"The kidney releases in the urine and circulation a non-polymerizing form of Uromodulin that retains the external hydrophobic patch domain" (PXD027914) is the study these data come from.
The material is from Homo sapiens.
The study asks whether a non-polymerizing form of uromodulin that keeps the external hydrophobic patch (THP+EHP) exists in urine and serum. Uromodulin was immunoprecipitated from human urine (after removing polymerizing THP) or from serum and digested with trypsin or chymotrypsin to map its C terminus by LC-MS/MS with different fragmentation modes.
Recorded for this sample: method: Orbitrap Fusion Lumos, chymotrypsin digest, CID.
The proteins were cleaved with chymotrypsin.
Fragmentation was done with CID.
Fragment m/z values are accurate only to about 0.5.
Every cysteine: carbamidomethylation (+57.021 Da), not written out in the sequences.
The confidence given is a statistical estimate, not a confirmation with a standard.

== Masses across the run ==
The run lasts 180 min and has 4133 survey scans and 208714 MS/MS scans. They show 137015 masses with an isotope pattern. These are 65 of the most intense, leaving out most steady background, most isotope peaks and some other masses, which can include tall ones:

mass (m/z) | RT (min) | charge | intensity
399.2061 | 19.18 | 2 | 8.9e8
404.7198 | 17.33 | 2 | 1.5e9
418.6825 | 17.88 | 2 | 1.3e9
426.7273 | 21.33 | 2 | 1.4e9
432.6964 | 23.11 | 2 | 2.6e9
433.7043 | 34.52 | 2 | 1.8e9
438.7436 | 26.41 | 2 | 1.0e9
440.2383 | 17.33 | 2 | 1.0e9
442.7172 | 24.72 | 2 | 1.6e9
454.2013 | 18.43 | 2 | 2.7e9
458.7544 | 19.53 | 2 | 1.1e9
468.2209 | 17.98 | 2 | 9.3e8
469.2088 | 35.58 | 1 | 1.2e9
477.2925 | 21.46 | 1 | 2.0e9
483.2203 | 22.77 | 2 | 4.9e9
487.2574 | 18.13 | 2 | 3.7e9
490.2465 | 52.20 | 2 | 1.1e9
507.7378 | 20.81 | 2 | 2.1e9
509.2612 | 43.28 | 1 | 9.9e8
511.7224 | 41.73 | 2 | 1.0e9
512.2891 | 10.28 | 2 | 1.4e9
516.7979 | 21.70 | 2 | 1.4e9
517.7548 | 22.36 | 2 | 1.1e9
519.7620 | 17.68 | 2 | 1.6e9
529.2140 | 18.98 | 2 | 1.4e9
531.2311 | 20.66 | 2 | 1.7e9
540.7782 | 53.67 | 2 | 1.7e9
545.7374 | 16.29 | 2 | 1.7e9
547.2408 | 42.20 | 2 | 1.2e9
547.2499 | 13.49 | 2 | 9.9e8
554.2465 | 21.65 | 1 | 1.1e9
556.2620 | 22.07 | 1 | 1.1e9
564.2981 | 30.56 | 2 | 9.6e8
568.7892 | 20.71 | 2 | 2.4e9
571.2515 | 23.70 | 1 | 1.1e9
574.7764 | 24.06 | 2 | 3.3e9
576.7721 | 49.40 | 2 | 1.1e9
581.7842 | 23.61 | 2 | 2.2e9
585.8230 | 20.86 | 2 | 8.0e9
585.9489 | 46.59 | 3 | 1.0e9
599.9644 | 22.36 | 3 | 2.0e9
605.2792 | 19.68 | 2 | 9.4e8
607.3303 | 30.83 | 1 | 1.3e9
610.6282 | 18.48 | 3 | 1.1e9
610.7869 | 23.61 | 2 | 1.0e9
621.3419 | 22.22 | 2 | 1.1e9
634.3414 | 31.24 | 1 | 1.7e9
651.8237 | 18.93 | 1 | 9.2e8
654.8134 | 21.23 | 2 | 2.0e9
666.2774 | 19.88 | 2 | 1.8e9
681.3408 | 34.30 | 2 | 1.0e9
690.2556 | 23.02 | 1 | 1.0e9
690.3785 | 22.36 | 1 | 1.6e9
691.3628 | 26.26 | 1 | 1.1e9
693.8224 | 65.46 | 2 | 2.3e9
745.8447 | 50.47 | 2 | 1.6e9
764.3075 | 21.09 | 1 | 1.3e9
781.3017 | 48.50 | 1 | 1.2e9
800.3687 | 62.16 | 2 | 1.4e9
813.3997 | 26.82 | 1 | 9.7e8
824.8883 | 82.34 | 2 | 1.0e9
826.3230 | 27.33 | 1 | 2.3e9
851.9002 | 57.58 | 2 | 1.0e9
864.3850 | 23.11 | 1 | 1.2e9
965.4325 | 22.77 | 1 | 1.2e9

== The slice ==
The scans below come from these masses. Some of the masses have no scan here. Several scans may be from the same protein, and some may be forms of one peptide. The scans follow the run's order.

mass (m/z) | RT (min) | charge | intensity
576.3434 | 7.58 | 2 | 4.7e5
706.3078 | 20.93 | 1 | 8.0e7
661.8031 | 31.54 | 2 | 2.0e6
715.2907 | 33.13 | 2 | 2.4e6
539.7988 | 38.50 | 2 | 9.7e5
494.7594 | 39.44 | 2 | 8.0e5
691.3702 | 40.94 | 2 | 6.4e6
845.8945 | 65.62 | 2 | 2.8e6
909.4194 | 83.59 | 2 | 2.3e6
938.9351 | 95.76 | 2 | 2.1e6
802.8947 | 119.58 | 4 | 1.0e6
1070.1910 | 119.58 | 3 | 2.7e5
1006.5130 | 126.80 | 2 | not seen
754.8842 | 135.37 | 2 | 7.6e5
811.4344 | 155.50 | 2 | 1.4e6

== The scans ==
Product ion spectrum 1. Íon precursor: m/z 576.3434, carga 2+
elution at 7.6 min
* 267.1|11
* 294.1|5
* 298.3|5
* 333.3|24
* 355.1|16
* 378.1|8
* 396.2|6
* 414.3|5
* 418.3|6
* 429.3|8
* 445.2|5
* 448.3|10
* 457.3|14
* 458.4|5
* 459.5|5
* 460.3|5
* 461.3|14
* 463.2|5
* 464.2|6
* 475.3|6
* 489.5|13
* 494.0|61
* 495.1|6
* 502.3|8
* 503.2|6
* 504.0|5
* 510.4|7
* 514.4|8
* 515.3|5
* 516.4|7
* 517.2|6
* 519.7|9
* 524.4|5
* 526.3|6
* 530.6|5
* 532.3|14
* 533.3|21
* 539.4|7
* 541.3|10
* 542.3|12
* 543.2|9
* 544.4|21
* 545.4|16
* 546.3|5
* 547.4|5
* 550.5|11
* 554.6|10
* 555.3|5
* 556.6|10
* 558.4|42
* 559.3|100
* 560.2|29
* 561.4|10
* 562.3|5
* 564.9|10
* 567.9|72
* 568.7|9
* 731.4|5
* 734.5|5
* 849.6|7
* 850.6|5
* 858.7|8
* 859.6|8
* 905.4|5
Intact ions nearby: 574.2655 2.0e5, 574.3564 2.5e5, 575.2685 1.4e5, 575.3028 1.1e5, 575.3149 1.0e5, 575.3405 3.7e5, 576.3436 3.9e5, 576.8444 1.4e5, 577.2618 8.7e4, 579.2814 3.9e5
Leading candidate: SSKDAIKKKF
Chance of being right: 98%
Other candidates: nothing close
Peak identities: 294.1 (y2) | 418.3 (b4) | 489.5 (y8(2+) or b5) | 494.0 (b9(2+)) | 532.3 (y4-H2O) | 533.3 (y4-NH3 or y9(2+)) | 550.5 (y4) | 734.5 (y6) | 849.6 (y7) | 858.7 (b8)

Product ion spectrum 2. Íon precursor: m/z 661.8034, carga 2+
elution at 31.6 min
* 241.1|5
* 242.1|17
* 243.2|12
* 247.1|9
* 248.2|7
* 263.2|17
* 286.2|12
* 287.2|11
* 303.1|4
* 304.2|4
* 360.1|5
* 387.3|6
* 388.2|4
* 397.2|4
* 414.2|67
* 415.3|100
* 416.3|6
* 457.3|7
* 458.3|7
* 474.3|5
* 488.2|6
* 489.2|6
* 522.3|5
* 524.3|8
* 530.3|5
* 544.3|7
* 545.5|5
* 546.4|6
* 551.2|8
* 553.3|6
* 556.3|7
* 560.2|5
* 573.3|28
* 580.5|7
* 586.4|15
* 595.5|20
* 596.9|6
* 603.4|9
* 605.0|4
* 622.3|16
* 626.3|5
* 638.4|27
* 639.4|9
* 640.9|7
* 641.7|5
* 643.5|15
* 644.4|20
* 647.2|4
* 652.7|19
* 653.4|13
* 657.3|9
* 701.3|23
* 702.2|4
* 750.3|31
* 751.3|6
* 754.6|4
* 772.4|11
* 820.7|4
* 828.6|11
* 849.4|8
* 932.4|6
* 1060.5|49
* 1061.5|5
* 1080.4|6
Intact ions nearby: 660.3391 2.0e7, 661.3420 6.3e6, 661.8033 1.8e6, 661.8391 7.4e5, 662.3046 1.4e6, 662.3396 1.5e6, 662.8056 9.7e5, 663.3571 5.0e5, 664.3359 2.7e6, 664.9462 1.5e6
Leading candidate: NKCAVGAACQPF
Chance of being right: 99%
Other candidates: nothing close
Peak identities: 243.2 (b2) | 263.2 (y2) | 457.3 (b4-NH3) | 474.3 (b4) | 551.2 (y4) | 556.3 (b5-NH3) | 573.3 (b5) | 622.3 (y5) | 652.7 (parent-H2O(2+)) | 701.3 (b7) | 702.2 (b7+i) | 750.3 (y7) | 751.3 (y7+i) | 772.4 (b8) | 849.4 (y8) | 932.4 (b9) | 1060.5 (b10) | 1061.5 (b10+i) | 1080.4 (y10)

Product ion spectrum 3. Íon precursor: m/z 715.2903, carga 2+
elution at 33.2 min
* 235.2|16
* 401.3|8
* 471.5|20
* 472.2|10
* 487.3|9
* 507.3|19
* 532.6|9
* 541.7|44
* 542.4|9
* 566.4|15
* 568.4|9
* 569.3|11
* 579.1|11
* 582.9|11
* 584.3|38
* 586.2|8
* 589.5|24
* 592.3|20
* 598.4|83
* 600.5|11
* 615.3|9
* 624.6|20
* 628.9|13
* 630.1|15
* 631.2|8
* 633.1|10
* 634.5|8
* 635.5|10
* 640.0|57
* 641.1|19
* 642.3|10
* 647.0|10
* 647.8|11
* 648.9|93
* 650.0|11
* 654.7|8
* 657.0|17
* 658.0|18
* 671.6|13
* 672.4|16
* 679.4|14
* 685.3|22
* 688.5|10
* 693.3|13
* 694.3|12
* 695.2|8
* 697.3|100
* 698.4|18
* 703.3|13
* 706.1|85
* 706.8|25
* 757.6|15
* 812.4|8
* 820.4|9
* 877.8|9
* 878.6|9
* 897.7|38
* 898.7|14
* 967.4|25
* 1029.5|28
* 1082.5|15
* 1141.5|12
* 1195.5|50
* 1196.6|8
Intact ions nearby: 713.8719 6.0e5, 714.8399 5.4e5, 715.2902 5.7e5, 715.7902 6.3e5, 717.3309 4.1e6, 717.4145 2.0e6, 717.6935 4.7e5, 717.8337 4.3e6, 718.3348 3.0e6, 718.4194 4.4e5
Leading candidate: unknown

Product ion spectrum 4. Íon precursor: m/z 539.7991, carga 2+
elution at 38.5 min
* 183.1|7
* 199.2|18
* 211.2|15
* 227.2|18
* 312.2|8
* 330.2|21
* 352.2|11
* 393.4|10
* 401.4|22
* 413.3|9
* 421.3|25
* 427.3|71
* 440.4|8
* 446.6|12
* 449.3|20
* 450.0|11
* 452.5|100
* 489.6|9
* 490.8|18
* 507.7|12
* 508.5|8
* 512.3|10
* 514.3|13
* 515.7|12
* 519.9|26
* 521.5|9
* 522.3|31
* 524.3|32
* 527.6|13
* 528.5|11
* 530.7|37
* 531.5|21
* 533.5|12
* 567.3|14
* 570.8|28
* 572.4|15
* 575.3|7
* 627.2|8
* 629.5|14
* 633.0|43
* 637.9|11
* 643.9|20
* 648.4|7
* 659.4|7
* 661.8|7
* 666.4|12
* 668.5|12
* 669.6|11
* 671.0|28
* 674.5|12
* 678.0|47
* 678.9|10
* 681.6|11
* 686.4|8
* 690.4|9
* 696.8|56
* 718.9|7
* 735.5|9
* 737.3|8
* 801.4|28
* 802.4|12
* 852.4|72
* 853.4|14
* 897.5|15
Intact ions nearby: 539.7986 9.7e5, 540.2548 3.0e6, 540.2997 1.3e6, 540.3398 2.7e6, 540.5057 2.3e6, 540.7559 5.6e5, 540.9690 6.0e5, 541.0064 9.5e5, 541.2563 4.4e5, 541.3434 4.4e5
Leading candidate: IIDAVRTQY
Chance of being right: 99%
Other candidates: nothing close
Peak identities: 199.2 (a2) | 227.2 (b2) | 413.3 (b4) | 512.3 (b5) | 530.7 (parent-H2O(2+)) | 567.3 (y4) | 648.4 (y5-H2O) | 666.4 (y5) | 668.5 (b6) | 737.3 (y6) | 852.4 (y7) | 853.4 (y7+i) | 897.5 (b8)

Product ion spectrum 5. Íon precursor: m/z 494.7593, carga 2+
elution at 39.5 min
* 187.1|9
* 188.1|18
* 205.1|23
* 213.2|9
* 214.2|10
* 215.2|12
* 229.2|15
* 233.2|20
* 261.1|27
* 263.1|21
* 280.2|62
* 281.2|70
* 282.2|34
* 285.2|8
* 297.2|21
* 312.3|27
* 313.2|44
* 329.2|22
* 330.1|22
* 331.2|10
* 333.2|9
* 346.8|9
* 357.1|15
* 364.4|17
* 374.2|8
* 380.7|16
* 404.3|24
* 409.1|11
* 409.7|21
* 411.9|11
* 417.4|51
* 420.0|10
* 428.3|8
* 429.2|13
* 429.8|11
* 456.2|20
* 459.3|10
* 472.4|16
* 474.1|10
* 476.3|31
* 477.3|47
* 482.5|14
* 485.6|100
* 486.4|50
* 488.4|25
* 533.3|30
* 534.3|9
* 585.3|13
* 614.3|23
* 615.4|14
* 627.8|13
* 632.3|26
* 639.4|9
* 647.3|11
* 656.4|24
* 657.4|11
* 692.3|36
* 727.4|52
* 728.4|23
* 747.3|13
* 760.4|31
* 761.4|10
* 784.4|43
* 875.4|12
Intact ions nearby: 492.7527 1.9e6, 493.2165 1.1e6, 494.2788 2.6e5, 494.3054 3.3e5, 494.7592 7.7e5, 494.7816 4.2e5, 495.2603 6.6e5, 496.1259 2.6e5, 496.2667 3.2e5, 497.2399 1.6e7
Leading candidate: IDQVEAKW
Chance of being right: 99%
Other candidates: nothing close
Peak identities: 187.1 (y1-H2O) | 205.1 (y1) | 229.2 (b2) | 329.2 (a3) | 333.2 (y2) | 357.1 (b3) | 380.7 (y6(2+)) | 404.3 (y3) | 456.2 (b4) | 485.6 (parent-H2O(2+)) | 533.3 (y4) | 534.3 (y4+i) | 585.3 (b5) | 632.3 (y5) | 656.4 (b6) | 657.4 (b6+i) | 760.4 (y6) | 761.4 (y6+i) | 784.4 (b7) | 875.4 (y7)

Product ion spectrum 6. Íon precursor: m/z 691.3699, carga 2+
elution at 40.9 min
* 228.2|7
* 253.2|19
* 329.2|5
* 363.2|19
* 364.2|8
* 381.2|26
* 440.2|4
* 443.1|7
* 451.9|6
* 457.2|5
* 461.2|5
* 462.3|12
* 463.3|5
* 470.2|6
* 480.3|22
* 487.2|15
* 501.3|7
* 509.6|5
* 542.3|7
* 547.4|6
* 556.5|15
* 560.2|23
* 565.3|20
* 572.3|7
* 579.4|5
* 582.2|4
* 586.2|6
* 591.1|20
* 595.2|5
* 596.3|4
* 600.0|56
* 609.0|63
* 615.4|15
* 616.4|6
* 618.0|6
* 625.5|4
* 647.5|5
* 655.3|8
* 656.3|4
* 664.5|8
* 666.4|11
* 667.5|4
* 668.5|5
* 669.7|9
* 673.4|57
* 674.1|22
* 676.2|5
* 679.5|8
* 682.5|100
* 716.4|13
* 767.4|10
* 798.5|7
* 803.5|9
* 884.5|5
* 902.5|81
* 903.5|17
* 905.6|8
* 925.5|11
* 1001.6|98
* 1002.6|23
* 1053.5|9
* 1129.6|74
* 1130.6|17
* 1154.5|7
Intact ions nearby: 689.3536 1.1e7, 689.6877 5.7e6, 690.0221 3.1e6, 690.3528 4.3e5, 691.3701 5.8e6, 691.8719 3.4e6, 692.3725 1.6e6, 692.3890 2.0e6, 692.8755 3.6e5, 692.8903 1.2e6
Leading candidate: KVTQGTTSVVQSF
Chance of being right: 99%
Other candidates: nothing close
Peak identities: 228.2 (b2) | 253.2 (y2) | 329.2 (b3) | 363.2 (y3-H2O) | 381.2 (y3) | 440.2 (b4-NH3) | 457.2 (b4) | 462.3 (y4-H2O) | 480.3 (y4) | 565.3 (b11(2+)) | 579.4 (y5) | 600.0 (b12-H2O(2+)) | 609.0 (b12(2+)) | 615.4 (b6) | 616.4 (b6+i) | 666.4 (y6) | 667.5 (y6+i) | 682.5 (parent-H2O(2+)) | 716.4 (b7) | 767.4 (y7) | 803.5 (b8) | 884.5 (b9-H2O) | 902.5 (b9) | 903.5 (b9+i) | 925.5 (y9) | 1001.6 (b10) | 1002.6 (b10+i) | 1053.5 (y10) | 1129.6 (b11) | 1130.6 (b11+i) | 1154.5 (y11)

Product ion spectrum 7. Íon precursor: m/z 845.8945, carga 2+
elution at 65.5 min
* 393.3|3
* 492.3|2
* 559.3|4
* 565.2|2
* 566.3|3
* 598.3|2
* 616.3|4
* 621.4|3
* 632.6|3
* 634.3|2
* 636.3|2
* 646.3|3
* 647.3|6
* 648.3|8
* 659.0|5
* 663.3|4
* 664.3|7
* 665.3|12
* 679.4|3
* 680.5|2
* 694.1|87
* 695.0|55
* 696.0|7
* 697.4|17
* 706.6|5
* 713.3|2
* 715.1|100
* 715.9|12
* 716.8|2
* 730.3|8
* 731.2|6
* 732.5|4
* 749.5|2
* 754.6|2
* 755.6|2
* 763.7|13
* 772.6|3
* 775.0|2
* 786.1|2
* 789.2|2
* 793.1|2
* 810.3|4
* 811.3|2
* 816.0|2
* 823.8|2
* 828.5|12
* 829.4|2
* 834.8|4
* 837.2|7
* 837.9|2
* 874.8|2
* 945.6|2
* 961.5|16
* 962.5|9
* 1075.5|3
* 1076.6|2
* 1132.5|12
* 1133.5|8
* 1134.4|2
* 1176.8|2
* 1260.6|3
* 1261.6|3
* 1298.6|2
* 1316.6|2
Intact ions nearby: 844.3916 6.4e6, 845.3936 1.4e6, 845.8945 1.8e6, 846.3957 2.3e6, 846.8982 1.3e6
Leading candidate: FDPAQGNPNEEVARF
Chance of being right: 99%
Other candidates: nothing close
Peak identities: 393.3 (y3) | 492.3 (y4) | 559.3 (b5) | 616.3 (b6) | 621.4 (y5) | 713.3 (b7-NH3) | 715.1 (y13(2+)) | 730.3 (b7) | 763.7 (b14(2+) or y14-H2O(2+)) | 772.6 (y14(2+)) | 810.3 (b8-NH3) | 811.3 (b8-NH3+i) | 961.5 (y8) | 962.5 (y8+i) | 1075.5 (y9) | 1076.6 (y9+i) | 1132.5 (y10) | 1133.5 (y10+i) | 1260.6 (y11) | 1261.6 (y11+i) | 1298.6 (b12)

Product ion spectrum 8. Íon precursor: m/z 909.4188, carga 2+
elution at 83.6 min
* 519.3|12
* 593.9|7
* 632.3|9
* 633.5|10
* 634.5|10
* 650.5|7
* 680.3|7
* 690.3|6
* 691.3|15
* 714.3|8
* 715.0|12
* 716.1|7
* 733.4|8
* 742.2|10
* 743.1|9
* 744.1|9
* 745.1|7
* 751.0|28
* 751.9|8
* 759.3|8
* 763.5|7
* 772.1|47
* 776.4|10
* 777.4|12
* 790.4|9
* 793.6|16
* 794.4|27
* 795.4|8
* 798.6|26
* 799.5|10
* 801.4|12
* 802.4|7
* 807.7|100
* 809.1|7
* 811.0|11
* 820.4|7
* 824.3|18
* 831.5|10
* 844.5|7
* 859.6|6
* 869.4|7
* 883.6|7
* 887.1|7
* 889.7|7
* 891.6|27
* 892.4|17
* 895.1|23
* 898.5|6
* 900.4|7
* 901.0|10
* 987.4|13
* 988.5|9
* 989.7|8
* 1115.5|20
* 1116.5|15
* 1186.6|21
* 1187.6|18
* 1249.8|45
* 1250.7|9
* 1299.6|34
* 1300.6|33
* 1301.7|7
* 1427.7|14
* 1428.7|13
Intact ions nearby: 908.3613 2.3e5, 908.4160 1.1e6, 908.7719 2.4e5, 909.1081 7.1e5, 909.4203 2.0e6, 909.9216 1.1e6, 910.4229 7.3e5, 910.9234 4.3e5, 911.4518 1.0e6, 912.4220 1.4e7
Leading candidate: ISDAEERGEQALQDAW
Chance of being right: 99%
Other candidates: nothing close
Peak identities: 519.3 (y4) | 593.9 (b11(2+)) | 632.3 (y5) | 714.3 (b13(2+)) | 772.1 (b14(2+)) | 801.4 (b7) | 802.4 (b7+i) | 807.7 (b15(2+)) | 831.5 (y7) | 900.4 (parent-H2O(2+)) | 987.4 (b9) | 988.5 (b9+i) | 1115.5 (b10) | 1116.5 (b10+i) | 1186.6 (b11) | 1187.6 (b11+i) | 1299.6 (b12) | 1300.6 (b12+i) | 1427.7 (b13) | 1428.7 (b13+i)

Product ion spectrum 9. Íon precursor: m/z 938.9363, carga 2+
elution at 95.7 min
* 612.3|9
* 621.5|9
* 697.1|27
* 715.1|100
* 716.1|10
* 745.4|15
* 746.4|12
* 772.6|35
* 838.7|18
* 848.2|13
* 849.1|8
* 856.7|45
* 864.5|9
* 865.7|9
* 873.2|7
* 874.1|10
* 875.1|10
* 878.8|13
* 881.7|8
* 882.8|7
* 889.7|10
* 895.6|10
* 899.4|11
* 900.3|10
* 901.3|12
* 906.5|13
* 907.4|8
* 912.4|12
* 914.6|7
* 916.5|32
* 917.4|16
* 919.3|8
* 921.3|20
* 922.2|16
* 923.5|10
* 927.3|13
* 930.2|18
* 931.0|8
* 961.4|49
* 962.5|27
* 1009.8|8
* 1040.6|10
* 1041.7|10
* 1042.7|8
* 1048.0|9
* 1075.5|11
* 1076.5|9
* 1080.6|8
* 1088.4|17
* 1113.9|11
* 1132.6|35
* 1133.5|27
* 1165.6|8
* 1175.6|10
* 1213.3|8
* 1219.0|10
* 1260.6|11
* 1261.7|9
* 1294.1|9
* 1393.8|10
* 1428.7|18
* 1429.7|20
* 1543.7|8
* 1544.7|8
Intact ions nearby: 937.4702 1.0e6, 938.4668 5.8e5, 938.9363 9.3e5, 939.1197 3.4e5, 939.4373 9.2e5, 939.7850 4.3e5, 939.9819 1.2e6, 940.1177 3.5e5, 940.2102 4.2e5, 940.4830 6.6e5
Relative to scan 7, the neutral mass is about 186.08 Da heavier. The peaks in common include scan 7's y8, y9, y10, y11, y13(2+) and y14(2+). Moved by the same mass: that scan's b5 to 745.4 (b6 here), b7 to 916.5 (b8 here).
Leading candidate: WFDPAQGNPNEEVARF
Chance of being right: 99%
Other candidates: nothing close
Peak identities: 715.1 (y13(2+)) | 745.4 (b6) | 772.6 (y14(2+)) | 856.7 (b15(2+)) | 864.5 (y7) | 899.4 (b8-NH3) | 916.5 (b8) | 917.4 (b8+i) | 930.2 (parent-H2O(2+)) | 961.4 (y8) | 962.5 (y8+i) | 1075.5 (y9) | 1076.5 (y9+i) | 1132.6 (y10) | 1133.5 (y10+i) | 1260.6 (y11) | 1261.7 (y11+i) | 1428.7 (y13) | 1429.7 (y13+i) | 1543.7 (y14) | 1544.7 (y14+i)

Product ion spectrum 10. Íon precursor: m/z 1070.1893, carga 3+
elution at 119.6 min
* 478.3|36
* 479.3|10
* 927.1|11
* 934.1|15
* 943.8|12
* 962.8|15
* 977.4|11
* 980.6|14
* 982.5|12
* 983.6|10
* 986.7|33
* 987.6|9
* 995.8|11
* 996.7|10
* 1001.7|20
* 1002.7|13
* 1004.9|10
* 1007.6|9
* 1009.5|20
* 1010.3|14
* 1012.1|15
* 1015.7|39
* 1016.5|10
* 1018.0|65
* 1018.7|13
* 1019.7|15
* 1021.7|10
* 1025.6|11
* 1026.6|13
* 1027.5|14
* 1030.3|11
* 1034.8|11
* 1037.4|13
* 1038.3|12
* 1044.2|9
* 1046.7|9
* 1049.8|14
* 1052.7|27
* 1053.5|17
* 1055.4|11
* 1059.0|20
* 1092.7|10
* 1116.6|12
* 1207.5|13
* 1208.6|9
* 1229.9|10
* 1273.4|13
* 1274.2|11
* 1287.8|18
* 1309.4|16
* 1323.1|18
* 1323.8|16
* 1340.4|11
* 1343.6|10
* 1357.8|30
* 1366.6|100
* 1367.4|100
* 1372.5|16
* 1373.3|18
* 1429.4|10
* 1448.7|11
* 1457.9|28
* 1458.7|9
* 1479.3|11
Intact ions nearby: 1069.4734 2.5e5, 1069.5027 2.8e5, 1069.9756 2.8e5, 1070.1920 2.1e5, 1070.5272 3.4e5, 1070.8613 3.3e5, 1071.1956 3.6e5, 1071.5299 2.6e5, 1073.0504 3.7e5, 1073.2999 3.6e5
Leading candidate: TGHGIVVSILDDGIEKNHPDLAGNYDPGASF
Chance of being right: 90%
Other candidates: nothing close
Peak identities: 478.3 (y5) | 479.3 (y5+i) | 943.8 (b18(2+) or b27(3+)) | 977.4 (b10) | 1001.7 (y19(2+)) | 1018.0 (y29(3+)) | 1059.0 (y20(2+)) | 1092.7 (b11) | 1116.6 (y21(2+)) | 1207.5 (b12) | 1208.6 (b12+i) | 1229.9 (y23(2+)) | 1273.4 (y24(2+)) | 1323.8 (y13) | 1366.6 (b26(2+)) | 1372.5 (y26(2+))

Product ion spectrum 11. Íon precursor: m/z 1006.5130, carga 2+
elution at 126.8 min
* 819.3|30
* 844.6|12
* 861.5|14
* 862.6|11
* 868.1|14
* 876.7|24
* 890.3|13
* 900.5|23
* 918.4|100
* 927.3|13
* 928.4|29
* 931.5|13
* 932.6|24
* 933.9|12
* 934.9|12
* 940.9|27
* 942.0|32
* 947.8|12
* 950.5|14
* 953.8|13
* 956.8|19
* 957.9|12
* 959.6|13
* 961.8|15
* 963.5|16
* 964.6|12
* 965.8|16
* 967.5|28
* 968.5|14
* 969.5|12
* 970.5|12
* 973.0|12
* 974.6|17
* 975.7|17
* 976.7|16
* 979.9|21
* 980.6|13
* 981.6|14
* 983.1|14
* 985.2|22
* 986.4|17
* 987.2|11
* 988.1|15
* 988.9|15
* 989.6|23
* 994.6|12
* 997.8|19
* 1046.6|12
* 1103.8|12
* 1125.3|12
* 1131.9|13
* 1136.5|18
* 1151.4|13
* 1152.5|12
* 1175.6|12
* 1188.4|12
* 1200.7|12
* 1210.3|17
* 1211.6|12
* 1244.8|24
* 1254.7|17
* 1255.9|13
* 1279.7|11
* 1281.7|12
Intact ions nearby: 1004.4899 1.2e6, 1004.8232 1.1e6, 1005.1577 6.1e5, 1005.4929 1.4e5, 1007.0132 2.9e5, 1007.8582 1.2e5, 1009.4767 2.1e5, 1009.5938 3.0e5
Leading candidate: (-17.03)-QKLQDLEEALQQSKEEL
Chance of being right: 90%
Other candidates: nothing close
Peak identities: 861.5 (y7) | 942.0 (y16-H2O(2+)) | 967.5 (b8) | 968.5 (b8+i) | 974.6 (y8) | 1279.7 (b11)

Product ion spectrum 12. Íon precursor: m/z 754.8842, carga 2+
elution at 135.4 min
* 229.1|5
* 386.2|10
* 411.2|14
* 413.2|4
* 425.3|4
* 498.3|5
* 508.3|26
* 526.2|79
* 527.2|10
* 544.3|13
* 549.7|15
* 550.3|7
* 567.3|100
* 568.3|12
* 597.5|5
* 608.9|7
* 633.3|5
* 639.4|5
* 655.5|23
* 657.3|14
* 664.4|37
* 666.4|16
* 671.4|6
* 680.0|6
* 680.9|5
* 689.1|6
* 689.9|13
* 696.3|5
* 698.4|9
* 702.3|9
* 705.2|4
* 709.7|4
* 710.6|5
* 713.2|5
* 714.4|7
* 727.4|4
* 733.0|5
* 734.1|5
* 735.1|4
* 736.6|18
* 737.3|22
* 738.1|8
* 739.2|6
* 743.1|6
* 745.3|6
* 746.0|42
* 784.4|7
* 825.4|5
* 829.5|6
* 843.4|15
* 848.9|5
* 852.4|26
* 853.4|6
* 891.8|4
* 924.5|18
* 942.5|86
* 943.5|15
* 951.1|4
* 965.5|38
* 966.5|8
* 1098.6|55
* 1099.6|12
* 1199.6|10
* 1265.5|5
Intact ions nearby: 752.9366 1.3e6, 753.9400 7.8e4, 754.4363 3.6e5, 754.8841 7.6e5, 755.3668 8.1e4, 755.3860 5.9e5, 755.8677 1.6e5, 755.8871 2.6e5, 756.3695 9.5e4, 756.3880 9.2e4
Relative to scan 4, this peptide measures about 430.17 Da heavier. Recurring here: that scan's y4, y5, y6 and y7. Shifted by that mass: that scan's b2 to 657.3 (b6 here), b4 to 843.4 (b8 here), b5 to 942.5 (b9 here), b6 to 1098.6 (b10 here).
Leading candidate: DLDSIIDAVRTQY
Chance of being right: 99%
Other candidates: nothing close
Peak identities: 229.1 (b2) | 411.2 (y3) | 413.2 (b4-H2O) | 526.2 (b5-H2O) | 527.2 (b5-H2O+i) | 544.3 (b5) | 549.7 (b10(2+)) | 550.3 (y4-NH3) | 567.3 (y4) | 568.3 (y4+i) | 639.4 (b6-H2O) | 657.3 (b6) | 664.4 (b12(2+)) | 666.4 (y5) | 737.3 (y6) | 746.0 (parent-H2O(2+)) | 825.4 (b8-H2O) | 843.4 (b8) | 852.4 (y7) | 853.4 (y7+i) | 924.5 (b9-H2O) | 942.5 (b9) | 943.5 (b9+i) | 965.5 (y8) | 966.5 (y8+i) | 1098.6 (b10) | 1099.6 (b10+i) | 1199.6 (b11)

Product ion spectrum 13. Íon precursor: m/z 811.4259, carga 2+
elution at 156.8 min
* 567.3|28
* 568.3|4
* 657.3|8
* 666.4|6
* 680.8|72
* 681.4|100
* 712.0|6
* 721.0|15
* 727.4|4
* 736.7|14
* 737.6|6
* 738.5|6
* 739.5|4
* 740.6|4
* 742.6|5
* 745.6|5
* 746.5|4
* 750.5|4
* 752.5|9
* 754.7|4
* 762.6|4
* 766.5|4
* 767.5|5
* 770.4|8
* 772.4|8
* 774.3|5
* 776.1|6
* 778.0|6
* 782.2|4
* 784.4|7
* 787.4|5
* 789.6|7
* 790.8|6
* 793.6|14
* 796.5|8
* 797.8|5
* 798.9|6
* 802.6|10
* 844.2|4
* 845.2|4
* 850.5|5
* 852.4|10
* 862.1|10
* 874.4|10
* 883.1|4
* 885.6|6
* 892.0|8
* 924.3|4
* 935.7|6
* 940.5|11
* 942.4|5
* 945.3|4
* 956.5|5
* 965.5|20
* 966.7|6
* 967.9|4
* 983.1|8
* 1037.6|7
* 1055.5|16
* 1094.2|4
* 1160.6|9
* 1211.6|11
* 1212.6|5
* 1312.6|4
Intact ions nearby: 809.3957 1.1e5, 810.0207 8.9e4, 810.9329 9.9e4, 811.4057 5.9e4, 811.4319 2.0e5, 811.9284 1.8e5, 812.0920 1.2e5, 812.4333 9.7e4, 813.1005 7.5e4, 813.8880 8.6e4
Against scan 12, the neutral mass is about 113.08 Da heavier. Recurring here: scan 12's y4, y5, y7 and y8. Moved by the same mass: that scan's b5 to 657.3 (b6 here), b6 to 770.4 (b7 here), b8 to 956.5 (b9 here), b9 to 1055.5 (b10 here), b10 to 1211.6 (b11 here).
Leading candidate: LDLDSIIDAVRTQY
Chance of being right: 99%
Other candidates: nothing close
Peak identities: 567.3 (y4) | 568.3 (y4+i) | 657.3 (b6) | 666.4 (y5) | 721.0 (b13(2+)) | 752.5 (b7-H2O) | 770.4 (b7) | 802.6 (parent-H2O(2+)) | 852.4 (y7) | 885.6 (b8) | 956.5 (b9) | 965.5 (y8) | 1037.6 (b10-H2O) | 1055.5 (b10) | 1211.6 (b11) | 1212.6 (b11+i) | 1312.6 (b12)

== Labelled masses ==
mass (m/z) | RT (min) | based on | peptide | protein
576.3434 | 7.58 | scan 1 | SSKDAIKKKF | DSTN (or a close relative)
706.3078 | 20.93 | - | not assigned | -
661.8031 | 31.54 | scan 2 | NKCAVGAACQPF | FOLR1
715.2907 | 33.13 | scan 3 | not assigned | -
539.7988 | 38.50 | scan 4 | IIDAVRTQY | KRT77 (or a close relative), a contaminant
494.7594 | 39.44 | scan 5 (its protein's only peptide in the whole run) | IDQVEAKW | NRXN1 (rests on one peptide)
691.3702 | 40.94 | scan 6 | KVTQGTTSVVQSF | -
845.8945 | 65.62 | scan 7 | FDPAQGNPNEEVARF | FOLR1
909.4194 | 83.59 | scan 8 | ISDAEERGEQALQDAW | KRT77 (or a close relative), a contaminant
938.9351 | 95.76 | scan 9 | WFDPAQGNPNEEVARF | FOLR1
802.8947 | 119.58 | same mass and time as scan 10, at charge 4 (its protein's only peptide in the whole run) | TGHGIVVSILDDGIEKNHPDLAGNYDPGASF | FURIN (rests on one peptide)
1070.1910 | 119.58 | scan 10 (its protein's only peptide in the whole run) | TGHGIVVSILDDGIEKNHPDLAGNYDPGASF | FURIN (rests on one peptide)
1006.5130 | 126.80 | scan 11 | (-17.03)-QKLQDLEEALQQSKEEL | KRT77 (or a close relative), a contaminant
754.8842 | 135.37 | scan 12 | DLDSIIDAVRTQY | KRT77 (or a close relative), a contaminant
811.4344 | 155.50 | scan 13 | LDLDSIIDAVRTQY | KRT77 (or a close relative), a contaminant

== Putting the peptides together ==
- Scans 2, 7 and 9: 3 peptides of Folate receptor alpha (FOLR1, P15328). These scans cover residues 167-178 and 213-228 of its 257 residues.
- Scans 4, 8, 11, 12 and 13: 5 peptides of Keratin, type II cytoskeletal 1b (KRT77, Q7Z794), a common contaminant. These scans cover residues 329-342 and 410-442 of its 578 residues.